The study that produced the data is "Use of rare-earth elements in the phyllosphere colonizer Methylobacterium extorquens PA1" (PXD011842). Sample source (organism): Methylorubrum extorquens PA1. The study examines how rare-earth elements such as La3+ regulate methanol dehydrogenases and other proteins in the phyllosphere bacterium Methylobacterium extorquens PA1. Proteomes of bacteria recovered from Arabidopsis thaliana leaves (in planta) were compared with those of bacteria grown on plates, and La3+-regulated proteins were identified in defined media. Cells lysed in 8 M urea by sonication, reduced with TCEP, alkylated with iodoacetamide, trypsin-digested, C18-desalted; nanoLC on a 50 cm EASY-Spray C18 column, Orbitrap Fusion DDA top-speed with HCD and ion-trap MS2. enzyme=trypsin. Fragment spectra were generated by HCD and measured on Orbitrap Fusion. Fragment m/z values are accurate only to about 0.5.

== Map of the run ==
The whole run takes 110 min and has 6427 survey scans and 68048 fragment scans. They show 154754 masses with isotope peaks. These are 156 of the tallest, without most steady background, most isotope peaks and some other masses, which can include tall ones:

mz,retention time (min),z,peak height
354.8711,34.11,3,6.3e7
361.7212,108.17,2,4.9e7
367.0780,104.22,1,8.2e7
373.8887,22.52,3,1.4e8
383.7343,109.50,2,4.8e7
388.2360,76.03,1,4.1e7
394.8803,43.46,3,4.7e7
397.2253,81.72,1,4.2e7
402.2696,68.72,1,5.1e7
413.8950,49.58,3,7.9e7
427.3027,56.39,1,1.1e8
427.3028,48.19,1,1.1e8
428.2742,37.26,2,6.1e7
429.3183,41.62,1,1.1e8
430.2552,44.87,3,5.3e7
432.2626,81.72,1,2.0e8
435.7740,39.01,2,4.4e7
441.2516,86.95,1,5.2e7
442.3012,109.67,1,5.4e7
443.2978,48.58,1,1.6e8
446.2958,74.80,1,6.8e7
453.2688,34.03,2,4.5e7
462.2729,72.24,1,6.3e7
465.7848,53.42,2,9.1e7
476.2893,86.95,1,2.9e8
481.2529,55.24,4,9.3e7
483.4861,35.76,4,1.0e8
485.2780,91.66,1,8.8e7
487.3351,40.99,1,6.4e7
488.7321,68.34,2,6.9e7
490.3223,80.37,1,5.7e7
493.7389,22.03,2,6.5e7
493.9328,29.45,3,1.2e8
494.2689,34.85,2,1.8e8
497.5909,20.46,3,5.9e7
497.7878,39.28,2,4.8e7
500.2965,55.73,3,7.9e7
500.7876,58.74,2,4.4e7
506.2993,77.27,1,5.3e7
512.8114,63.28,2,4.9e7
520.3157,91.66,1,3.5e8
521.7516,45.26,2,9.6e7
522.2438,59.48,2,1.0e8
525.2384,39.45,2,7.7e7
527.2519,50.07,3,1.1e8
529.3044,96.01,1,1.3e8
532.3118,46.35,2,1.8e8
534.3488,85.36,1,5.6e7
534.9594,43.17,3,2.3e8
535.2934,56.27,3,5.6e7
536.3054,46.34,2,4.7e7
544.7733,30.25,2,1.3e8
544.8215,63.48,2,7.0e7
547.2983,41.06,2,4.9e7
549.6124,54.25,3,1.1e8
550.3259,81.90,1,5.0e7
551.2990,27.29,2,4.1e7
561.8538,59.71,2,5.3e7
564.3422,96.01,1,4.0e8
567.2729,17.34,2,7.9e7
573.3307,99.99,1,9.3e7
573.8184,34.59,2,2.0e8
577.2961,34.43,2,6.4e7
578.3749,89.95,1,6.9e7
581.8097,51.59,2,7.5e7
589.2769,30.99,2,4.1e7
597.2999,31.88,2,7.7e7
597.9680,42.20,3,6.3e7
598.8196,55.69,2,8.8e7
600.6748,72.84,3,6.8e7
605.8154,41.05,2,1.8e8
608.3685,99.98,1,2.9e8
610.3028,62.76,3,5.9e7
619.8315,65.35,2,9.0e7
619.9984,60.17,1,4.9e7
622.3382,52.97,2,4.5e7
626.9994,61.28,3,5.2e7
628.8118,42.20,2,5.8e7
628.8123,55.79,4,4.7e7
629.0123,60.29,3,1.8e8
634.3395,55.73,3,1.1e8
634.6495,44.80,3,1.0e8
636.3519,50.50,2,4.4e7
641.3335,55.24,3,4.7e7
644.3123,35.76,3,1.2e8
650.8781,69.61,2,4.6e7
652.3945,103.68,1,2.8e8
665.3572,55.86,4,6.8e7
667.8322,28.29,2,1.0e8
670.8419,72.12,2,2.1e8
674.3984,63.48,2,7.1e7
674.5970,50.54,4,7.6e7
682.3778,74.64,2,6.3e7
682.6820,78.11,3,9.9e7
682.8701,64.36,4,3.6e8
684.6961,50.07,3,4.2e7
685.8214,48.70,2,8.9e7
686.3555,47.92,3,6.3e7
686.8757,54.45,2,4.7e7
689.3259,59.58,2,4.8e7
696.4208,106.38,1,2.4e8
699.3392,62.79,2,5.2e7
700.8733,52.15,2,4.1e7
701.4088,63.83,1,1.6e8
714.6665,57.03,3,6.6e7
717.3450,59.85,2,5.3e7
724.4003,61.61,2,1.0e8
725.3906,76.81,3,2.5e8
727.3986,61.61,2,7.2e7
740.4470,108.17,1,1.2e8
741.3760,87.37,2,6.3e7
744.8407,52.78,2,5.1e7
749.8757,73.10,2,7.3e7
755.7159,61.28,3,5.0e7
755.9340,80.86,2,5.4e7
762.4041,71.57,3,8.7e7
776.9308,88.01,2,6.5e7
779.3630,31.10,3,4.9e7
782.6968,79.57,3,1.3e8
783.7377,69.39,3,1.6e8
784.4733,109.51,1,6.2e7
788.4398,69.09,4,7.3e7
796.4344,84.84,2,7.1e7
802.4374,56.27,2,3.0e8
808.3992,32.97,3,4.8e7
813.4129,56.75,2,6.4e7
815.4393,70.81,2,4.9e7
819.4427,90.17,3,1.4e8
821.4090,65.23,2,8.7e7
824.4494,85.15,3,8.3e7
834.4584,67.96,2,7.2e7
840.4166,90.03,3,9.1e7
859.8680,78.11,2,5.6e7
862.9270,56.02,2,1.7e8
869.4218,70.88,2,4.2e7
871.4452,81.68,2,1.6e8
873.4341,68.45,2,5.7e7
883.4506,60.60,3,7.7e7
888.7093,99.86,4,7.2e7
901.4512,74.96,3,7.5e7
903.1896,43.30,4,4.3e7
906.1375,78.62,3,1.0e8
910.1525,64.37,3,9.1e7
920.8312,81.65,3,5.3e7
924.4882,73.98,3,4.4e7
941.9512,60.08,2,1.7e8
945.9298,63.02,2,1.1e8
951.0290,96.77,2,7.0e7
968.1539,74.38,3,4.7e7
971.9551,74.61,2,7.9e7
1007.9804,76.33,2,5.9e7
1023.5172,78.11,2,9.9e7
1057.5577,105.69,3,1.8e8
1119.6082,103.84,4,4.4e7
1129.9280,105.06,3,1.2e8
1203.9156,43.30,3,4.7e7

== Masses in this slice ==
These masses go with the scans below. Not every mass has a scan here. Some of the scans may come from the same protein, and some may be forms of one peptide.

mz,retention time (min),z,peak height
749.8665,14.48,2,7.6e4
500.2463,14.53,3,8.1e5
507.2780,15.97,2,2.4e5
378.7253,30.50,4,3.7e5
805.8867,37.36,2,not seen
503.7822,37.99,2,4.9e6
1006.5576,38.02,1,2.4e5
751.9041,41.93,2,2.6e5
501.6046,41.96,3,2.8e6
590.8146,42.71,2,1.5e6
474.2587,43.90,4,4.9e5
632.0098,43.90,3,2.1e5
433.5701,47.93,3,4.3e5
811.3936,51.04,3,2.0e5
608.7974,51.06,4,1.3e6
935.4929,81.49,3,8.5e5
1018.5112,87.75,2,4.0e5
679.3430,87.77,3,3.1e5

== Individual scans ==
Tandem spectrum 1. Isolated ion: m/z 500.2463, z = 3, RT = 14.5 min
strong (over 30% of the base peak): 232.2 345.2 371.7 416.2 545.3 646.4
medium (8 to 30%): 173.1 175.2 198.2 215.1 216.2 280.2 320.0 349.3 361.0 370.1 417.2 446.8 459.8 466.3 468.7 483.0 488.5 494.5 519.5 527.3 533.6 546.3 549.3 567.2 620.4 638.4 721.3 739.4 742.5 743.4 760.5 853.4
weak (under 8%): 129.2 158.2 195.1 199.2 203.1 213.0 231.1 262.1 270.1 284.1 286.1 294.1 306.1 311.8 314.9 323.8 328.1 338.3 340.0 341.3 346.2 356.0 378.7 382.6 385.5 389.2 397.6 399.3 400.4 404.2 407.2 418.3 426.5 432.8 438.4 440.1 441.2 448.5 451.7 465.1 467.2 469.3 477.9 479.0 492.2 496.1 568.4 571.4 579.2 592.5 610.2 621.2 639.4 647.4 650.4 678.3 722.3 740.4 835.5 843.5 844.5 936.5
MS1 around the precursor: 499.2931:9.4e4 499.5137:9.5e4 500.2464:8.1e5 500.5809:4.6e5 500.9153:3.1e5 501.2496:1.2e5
Assignments:
175.2: y1
232.2: y2
345.2: y3
416.2: y4
545.3: y5
646.4: y6
760.5: y7
280.2: b3
466.3: b5
567.2: b6
638.4: b7
320.0: b7(2+)
739.4: b8
853.4: b9
215.1: y2-NH3
399.3: y4-NH3
527.3: y5-H2O
742.5: y7-H2O
371.7: y7-H2O(2+)
549.3: b6-H2O
620.4: b7-H2O
936.5: b10-H2O
494.5: prec-H2O(3+)
417.2: y4 M+1
467.2: b5 M+1
546.3: y5 M+1
621.2: b7-H2O M+1
639.4: b7 M+1
647.4: y6 M+1
740.4: b8 M+1
Proposed peptide: AAHGETATNTEALGR, 0.99
Source protein: NADH-quinone oxidoreductase subunit J (BK022_22915, A0A1S1P172, Methylorubrum extorquens)

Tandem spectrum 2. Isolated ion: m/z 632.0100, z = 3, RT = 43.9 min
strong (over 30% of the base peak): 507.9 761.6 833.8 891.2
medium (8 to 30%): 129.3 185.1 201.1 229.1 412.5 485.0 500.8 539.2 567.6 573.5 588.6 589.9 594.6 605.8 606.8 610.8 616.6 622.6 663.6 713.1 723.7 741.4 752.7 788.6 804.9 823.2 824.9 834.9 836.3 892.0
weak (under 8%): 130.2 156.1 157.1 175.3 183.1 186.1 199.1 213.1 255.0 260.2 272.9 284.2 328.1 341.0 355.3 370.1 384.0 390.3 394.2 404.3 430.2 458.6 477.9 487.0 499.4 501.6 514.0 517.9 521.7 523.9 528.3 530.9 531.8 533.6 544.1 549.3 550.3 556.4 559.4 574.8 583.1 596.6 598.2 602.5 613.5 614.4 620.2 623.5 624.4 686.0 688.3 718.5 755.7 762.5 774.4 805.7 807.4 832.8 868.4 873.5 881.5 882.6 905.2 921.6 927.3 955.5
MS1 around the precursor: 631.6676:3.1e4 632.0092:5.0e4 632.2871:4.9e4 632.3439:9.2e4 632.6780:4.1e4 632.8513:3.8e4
Assignments:
404.3: y3
688.3: y5
605.8: y10(2+)
663.6: y11(2+)
713.1: y12(2+)
761.6: y13(2+)
507.9: y13(3+)
804.9: y14(2+)
833.8: y15(2+)
891.2: y16(2+)
229.1: b2
868.4: b9
201.1: a2
594.6: y16(3+) or b12-H2O(2+)
Proposed peptide: LDGSPVDLAKPLRQNDR, 0.99
Source protein: Alpha-2-macroglobulin family protein (KEC54_08140, A0AAX3WL24, Methylorubrum extorquens)

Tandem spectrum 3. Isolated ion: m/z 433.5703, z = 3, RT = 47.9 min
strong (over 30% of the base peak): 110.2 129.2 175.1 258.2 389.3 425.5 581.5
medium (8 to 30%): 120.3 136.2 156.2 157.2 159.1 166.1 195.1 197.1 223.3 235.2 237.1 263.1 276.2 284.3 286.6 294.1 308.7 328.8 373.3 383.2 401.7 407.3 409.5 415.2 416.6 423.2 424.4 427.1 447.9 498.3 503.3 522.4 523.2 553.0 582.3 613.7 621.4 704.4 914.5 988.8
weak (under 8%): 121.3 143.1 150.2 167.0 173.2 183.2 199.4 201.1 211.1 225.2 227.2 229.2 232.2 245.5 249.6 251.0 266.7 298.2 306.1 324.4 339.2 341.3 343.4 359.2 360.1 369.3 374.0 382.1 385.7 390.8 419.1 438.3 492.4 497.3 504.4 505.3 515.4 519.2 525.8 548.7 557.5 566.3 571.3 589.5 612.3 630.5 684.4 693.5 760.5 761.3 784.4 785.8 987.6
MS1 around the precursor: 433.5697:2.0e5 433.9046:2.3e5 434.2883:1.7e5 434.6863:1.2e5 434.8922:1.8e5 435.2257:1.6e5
Assignments:
175.1: y1
166.1: y2(2+)
515.4: y4
258.2: y4(2+)
630.5: y5
389.3: y6(2+)
503.3: y8(2+)
553.0: y9(2+)
581.5: y10(2+)
195.1: b2
294.1: b3
407.3: b4
522.4: b5
784.4: b7
157.2: y1-H2O
498.3: y4-NH3
276.2: b3-H2O
110.2: imm. H
120.3: imm. F
Proposed peptide: HGVLDFDALRR, 0.99
Source protein: Type II toxin-antitoxin system ParD family antitoxin (KEC54_26505, A0AAX3WGM7, Methylorubrum extorquens)

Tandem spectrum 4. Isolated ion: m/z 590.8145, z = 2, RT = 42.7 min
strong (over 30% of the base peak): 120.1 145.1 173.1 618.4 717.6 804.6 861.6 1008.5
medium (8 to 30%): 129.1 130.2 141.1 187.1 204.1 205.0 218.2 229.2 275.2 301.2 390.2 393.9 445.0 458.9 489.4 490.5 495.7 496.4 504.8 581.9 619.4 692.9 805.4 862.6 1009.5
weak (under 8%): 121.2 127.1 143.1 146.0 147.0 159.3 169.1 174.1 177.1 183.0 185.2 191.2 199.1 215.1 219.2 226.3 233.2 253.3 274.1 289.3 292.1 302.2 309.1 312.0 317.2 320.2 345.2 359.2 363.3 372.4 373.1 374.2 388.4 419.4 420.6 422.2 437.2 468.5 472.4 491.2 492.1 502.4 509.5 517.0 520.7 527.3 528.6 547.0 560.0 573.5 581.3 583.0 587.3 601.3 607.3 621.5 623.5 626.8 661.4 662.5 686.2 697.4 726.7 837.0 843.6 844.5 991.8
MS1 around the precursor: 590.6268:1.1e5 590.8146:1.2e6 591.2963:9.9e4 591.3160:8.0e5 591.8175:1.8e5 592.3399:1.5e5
Assignments:
218.2: y2
289.3: y3
390.2: y4
489.4: y5
618.4: y6
717.6: y7
804.6: y8
861.6: y9
1008.5: y10
504.8: y10(2+)
173.1: b2
320.2: b3
129.1: y1-H2O
601.3: y6-NH3
393.9: y8-H2O(2+)
843.6: y9-H2O
359.2: b4-H2O
145.1: a2
581.9: prec-H2O(2+)
120.1: imm. F
490.5: y5 M+1
619.4: y6 M+1
805.4: y8 M+1
862.6: y9 M+1
1009.5: y10 M+1
Proposed peptide: TAFGSVEVTAAK, 0.99
Source protein: Alpha-2-macroglobulin family protein (KEC54_08140, A0AAX3WL24, Methylorubrum extorquens)

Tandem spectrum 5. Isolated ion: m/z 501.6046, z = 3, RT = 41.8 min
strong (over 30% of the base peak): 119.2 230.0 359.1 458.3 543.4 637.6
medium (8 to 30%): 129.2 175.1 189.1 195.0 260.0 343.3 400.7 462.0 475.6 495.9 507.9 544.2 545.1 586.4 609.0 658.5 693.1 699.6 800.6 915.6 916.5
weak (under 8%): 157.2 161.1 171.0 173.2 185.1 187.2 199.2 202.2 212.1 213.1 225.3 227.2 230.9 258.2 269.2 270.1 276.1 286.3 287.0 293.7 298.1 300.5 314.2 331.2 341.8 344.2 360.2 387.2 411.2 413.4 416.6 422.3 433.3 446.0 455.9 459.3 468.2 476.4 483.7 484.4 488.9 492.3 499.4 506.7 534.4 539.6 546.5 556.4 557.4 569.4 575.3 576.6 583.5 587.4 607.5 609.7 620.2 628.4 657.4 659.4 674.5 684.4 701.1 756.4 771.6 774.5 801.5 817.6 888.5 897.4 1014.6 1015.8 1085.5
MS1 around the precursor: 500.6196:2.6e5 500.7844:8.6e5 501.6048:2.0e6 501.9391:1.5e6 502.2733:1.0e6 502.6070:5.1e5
Assignments:
175.1: y1
359.1: y3
458.3: y4
586.4: y5
699.6: y6
800.6: y7
400.7: y7(2+)
915.6: y8
1014.6: y9
507.9: y9(2+)
543.4: y10(2+)
609.0: y11(2+)
637.6: y12(2+)
157.2: y1-H2O
269.2: b3-H2O
270.1: b3-NH3
343.3: b7-H2O(2+)
202.2: a2
230.0: b2 or y4(2+)
495.9: prec-H2O(3+)
360.2: y3 M+1
587.4: y5 M+1
801.5: y7 M+1
916.5: y8 M+1
1015.8: y9 M+1
Proposed peptide: TQGMAVDTIKVPSR, 0.99
Source protein: NADH-quinone oxidoreductase subunit J (BK022_22915, A0A1S1P172, Methylorubrum extorquens)

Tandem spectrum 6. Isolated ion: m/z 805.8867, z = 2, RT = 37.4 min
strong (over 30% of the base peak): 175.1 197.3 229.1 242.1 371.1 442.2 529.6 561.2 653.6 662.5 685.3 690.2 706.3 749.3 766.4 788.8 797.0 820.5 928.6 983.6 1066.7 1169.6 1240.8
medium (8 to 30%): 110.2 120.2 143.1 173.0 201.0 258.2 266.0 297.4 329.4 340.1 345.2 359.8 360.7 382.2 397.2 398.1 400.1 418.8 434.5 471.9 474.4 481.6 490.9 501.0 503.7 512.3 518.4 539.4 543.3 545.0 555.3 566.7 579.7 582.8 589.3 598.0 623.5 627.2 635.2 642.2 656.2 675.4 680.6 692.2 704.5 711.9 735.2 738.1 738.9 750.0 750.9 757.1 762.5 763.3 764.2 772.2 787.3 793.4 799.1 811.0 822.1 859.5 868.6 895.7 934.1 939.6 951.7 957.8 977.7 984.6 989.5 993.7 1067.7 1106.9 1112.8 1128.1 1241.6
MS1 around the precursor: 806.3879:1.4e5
Assignments:
175.1: y1
345.2: y3
474.4: y4
561.2: y5
662.5: y6
749.3: y7
820.5: y8
983.6: y9
1169.6: y11
1240.8: y12
685.3: y13(2+)
143.1: b2
242.1: b3
371.1: b4
442.2: b5
543.3: y5-H2O
797.0: prec-H2O(2+)
984.6: y9 M+1
1241.6: y12 M+1
Proposed peptide: AAVEAGEYASTSEAVR, 0.99
Source protein: Type II toxin-antitoxin system ParD family antitoxin (KEC54_26505, A0AAX3WGM7, Methylorubrum extorquens)

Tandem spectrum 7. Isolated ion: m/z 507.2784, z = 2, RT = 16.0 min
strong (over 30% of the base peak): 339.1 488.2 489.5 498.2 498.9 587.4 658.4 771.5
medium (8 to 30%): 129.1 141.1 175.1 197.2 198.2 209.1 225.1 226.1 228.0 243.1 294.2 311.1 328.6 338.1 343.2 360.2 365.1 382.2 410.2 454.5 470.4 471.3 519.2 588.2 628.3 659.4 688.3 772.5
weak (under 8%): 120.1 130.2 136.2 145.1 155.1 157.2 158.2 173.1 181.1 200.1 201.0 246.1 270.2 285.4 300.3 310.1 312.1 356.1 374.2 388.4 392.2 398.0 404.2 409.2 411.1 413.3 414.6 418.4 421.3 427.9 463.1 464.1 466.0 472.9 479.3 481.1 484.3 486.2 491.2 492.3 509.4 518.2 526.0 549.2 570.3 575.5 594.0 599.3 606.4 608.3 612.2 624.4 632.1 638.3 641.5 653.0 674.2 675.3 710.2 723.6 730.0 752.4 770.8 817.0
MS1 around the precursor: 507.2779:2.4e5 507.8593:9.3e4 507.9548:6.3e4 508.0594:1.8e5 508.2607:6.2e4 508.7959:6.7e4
Assignments:
175.1: y1
246.1: y2
360.2: y3
488.2: y4
587.4: y5
294.2: y5(2+)
658.4: y6
771.5: y7
243.1: b2
356.1: b3
157.2: y1-H2O
343.2: y3-NH3
570.3: y5-NH3
225.1: b2-H2O
338.1: b3-H2O
339.1: b3-NH3
409.2: b4-H2O
410.2: b4-NH3
498.2: prec-H2O(2+)
411.1: b4-NH3 M+1
659.4: y6 M+1
772.5: y7 M+1
Proposed peptide: QNIAVQNAR, 0.99
Source protein: NADH-quinone oxidoreductase subunit J (BK022_22915, A0A1S1P172, Methylorubrum extorquens)

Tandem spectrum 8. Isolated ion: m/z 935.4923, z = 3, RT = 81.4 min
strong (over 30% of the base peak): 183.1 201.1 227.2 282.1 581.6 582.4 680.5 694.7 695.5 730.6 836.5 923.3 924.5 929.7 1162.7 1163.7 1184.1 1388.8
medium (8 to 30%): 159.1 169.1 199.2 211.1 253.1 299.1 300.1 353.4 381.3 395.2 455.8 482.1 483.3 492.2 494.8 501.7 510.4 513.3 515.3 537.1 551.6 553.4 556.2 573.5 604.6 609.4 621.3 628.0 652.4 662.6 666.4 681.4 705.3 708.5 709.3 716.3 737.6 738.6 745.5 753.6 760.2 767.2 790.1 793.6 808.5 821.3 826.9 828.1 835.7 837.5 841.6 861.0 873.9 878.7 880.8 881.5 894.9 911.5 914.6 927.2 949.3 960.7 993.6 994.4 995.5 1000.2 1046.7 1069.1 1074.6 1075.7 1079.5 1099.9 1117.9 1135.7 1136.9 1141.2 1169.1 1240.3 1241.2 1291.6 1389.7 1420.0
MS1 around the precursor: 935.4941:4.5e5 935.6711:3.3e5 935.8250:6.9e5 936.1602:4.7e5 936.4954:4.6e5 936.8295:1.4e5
Assignments:
708.5: y6
1162.7: y11
1291.6: y12
1388.8: y13
730.6: y14(2+)
835.7: y16(2+)
201.1: b2
680.5: b7
737.6: b8
1135.7: b12
183.1: b2-H2O
282.1: b3-H2O
808.5: a9
993.6: a11
836.5: y7 or b9
929.7: prec-H2O(3+)
681.4: b7 M+1
709.3: y6 M+1
1389.7: y13 M+1
Proposed peptide: EAVPVAIGVQGNPIAPEPAASQGFTVER, 0.98
Source protein: Alpha-2-macroglobulin family protein (KEC54_08140, A0AAX3WL24, Methylorubrum extorquens)

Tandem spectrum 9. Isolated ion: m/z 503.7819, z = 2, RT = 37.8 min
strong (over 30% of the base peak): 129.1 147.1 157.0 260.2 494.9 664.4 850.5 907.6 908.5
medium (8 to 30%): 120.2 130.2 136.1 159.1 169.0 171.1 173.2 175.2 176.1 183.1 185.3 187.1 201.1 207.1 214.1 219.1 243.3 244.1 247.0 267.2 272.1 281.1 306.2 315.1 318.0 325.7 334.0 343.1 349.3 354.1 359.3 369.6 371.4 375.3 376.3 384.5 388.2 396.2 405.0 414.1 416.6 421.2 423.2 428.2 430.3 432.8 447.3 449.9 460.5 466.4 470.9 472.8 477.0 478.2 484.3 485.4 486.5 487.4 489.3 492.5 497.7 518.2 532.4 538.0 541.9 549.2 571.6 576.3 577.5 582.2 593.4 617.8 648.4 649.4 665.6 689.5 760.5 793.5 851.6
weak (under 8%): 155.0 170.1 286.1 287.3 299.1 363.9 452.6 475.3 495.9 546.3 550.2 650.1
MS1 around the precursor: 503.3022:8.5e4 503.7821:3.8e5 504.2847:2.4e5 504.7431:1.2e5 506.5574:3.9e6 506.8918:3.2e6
Assignments:
147.1: y1
260.2: y2
359.3: y3
430.3: y4
593.4: y5
664.4: y6
793.5: y7
850.5: y8
907.6: y9
157.0: b2
214.1: b3
343.1: b4
648.4: b7
396.2: b5-H2O
129.1: a2
494.9: prec-H2O(2+)
136.1: imm. Y
649.4: b7 M+1
665.6: y6 M+1
851.6: y8 M+1
908.5: y9 M+1
Proposed peptide: VGGEAYAVIK, 0.99
Source protein: Molybdenum-pterin binding protein (BK022_02845, A0A1S1PBG1, Methylorubrum extorquens)

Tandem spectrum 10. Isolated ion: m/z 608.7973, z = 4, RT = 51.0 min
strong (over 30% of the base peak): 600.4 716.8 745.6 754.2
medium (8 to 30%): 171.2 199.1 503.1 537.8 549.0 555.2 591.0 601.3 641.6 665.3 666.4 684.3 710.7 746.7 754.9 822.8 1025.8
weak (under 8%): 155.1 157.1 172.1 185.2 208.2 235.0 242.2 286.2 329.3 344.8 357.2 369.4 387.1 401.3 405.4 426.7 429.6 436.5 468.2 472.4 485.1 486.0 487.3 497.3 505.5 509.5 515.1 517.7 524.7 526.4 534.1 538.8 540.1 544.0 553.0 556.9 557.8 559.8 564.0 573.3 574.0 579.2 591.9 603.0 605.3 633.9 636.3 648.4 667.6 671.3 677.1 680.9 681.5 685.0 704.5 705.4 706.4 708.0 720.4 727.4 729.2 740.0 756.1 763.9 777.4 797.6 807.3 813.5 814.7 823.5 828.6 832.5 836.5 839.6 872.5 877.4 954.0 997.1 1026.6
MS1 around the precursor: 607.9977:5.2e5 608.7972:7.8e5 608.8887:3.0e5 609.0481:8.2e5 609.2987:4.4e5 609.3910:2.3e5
Assignments:
401.3: y3
720.4: y5
641.6: y10(2+)
754.2: y13(2+)
503.1: y13(3+)
822.8: y14(2+)
665.3: y17(3+)
1025.8: y18(2+)
684.3: y18(3+)
745.6: y20(3+)
199.1: b2
171.2: a2
Proposed peptide: VVSPGSYVHPGASVEDMYRPER, 0.99
Source protein: Alpha-2-macroglobulin family protein (KEC54_08140, A0AAX3WL24, Methylorubrum extorquens)

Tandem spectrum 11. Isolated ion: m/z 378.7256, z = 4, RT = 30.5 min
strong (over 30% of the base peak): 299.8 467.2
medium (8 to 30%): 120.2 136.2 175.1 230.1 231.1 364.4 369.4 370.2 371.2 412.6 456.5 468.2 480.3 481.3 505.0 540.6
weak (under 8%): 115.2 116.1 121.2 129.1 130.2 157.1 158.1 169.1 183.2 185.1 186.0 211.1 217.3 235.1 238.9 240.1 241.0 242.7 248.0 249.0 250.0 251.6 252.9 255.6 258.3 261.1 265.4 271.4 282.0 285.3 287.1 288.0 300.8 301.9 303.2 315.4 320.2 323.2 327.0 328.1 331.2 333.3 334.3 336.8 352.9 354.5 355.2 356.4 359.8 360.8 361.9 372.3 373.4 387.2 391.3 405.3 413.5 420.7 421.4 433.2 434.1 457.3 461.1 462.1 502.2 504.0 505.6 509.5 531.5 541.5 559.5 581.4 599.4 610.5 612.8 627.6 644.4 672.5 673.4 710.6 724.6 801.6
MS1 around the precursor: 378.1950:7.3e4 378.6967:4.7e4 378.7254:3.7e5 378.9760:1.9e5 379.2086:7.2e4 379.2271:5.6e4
Assignments:
175.1: y1
299.8: y5(2+)
364.4: y6(2+)
456.5: y8(2+)
505.0: y9(2+)
540.6: y10(2+)
467.2: y12(3+)
433.2: b3
412.6: y11(3+) or y7-NH3(2+)
136.2: imm. Y
Proposed peptide: LYRAPALEARPVR, 0.99
Source protein: Alpha-2-macroglobulin family protein (KEC54_08140, A0AAX3WL24, Methylorubrum extorquens)

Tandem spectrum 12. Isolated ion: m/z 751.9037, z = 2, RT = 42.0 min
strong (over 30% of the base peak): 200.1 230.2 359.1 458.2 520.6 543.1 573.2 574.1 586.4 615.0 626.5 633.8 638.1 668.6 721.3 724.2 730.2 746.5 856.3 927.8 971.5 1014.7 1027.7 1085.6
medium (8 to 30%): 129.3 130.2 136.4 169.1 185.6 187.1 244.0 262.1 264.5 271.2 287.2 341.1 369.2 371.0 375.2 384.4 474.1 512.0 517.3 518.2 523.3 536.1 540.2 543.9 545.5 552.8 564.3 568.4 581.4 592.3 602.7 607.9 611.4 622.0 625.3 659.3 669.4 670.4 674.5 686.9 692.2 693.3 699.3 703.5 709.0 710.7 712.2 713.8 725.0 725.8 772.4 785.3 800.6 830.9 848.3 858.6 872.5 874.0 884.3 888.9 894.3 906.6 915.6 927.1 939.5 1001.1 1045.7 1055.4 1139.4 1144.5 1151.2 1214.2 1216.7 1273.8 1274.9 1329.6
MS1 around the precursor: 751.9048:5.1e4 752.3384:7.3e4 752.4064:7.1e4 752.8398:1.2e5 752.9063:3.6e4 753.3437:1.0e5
The same neutral mass as scan 5, at another charge and at about the same time. The peaks in common include scan 5's y3, y4, y5, y6, y7, y8 and y9.
Assignments:
262.1: y2
359.1: y3
458.2: y4
586.4: y5
699.3: y6
800.6: y7
915.6: y8
1014.7: y9
1085.6: y10
1216.7: y11
1273.8: y12
230.2: b2
287.2: b3
1144.5: b11
568.4: y5-H2O
1274.9: y12 M+1
Proposed peptide: TQGMAVDTIKVPSR, 0.99
Source protein: NADH-quinone oxidoreductase subunit J (BK022_22915, A0A1S1P172, Methylorubrum extorquens)

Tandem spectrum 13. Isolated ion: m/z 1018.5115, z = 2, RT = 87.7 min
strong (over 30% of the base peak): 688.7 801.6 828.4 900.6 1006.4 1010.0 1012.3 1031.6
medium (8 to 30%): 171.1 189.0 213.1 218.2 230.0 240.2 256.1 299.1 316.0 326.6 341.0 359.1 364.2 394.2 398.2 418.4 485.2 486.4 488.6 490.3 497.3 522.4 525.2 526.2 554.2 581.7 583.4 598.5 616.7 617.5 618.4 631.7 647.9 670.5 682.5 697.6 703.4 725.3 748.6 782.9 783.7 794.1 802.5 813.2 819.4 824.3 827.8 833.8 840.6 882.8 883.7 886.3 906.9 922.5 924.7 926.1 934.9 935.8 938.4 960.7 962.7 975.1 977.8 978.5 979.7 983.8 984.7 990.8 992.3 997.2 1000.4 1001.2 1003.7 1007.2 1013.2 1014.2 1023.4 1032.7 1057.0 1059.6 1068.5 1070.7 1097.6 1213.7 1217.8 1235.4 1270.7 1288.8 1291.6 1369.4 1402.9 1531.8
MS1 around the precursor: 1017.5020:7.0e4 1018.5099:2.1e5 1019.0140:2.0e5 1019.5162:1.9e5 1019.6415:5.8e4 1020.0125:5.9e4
Assignments:
218.2: y2
418.4: y4
617.5: y6
688.7: y7
801.6: y8
900.6: y9
1031.6: y10
1217.8: y11
1288.8: y12
1402.9: y13
1531.8: y14
924.7: y17(2+)
975.1: y18(2+)
189.0: b2
748.6: b7
819.4: b8
670.5: y7-H2O
171.1: b2-H2O
1010.0: prec-H2O(2+)
618.4: y6 M+1
1032.7: y10 M+1
Proposed peptide: STSTQENAWMVLAAQSLAK, 0.99
Source protein: Alpha-2-macroglobulin family protein (KEC54_08140, A0AAX3WL24, Methylorubrum extorquens)

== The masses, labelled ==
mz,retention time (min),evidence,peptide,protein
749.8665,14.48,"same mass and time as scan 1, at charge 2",AAHGETATNTEALGR,NADH-quinone oxidoreductase subunit J (A0A1S1P172)
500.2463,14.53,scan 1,AAHGETATNTEALGR,NADH-quinone oxidoreductase subunit J (A0A1S1P172)
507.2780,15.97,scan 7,QNIAVQNAR,NADH-quinone oxidoreductase subunit J (A0A1S1P172)
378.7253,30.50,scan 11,LYRAPALEARPVR,Alpha-2-macroglobulin family protein (A0AAX3WL24)
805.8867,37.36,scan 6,AAVEAGEYASTSEAVR,Type II toxin-antitoxin system ParD family antitoxin (A0AAX3WGM7)
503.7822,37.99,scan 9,VGGEAYAVIK,Molybdenum-pterin binding protein (A0A1S1PBG1)
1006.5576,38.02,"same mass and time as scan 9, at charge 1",VGGEAYAVIK,Molybdenum-pterin binding protein (A0A1S1PBG1)
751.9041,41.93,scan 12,TQGMAVDTIKVPSR,NADH-quinone oxidoreductase subunit J (A0A1S1P172)
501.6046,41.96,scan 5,TQGMAVDTIKVPSR,NADH-quinone oxidoreductase subunit J (A0A1S1P172)
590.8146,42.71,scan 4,TAFGSVEVTAAK,Alpha-2-macroglobulin family protein (A0AAX3WL24)
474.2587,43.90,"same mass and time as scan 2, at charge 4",LDGSPVDLAKPLRQNDR,Alpha-2-macroglobulin family protein (A0AAX3WL24)
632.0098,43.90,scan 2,LDGSPVDLAKPLRQNDR,Alpha-2-macroglobulin family protein (A0AAX3WL24)
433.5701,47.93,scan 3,HGVLDFDALRR,Type II toxin-antitoxin system ParD family antitoxin (A0AAX3WGM7)
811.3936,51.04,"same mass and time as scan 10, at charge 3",VVSPGSYVHPGASVEDMYRPER,Alpha-2-macroglobulin family protein (A0AAX3WL24)
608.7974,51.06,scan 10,VVSPGSYVHPGASVEDMYRPER,Alpha-2-macroglobulin family protein (A0AAX3WL24)
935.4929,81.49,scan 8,EAVPVAIGVQGNPIAPEPAASQGFTVER,Alpha-2-macroglobulin family protein (A0AAX3WL24)
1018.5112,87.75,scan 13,STSTQENAWMVLAAQSLAK,Alpha-2-macroglobulin family protein (A0AAX3WL24)
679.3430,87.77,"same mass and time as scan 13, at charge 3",STSTQENAWMVLAAQSLAK,Alpha-2-macroglobulin family protein (A0AAX3WL24)

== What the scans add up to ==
- Scans 1, 5, 7 and 12: 3 peptides of NADH-quinone oxidoreductase subunit J (BK022_22915, A0A1S1P172, Methylorubrum extorquens). These scans cover residues 127-141 and 179-201 of its 206 residues.
- Scans 2, 4, 8, 10, 11 and 13: 6 peptides of Alpha-2-macroglobulin family protein (KEC54_08140, A0AAX3WL24, Methylorubrum extorquens). These scans cover residues 1542-1560, 1581-1593, 1600-1627, 1632-1648, 1732-1753 and 1757-1768 of its 1768 residues.
- Scans 3 and 6: 2 peptides of Type II toxin-antitoxin system ParD family antitoxin (KEC54_26505, A0AAX3WGM7, Methylorubrum extorquens). These scans cover residues 29-44 and 77-87 of its 104 residues.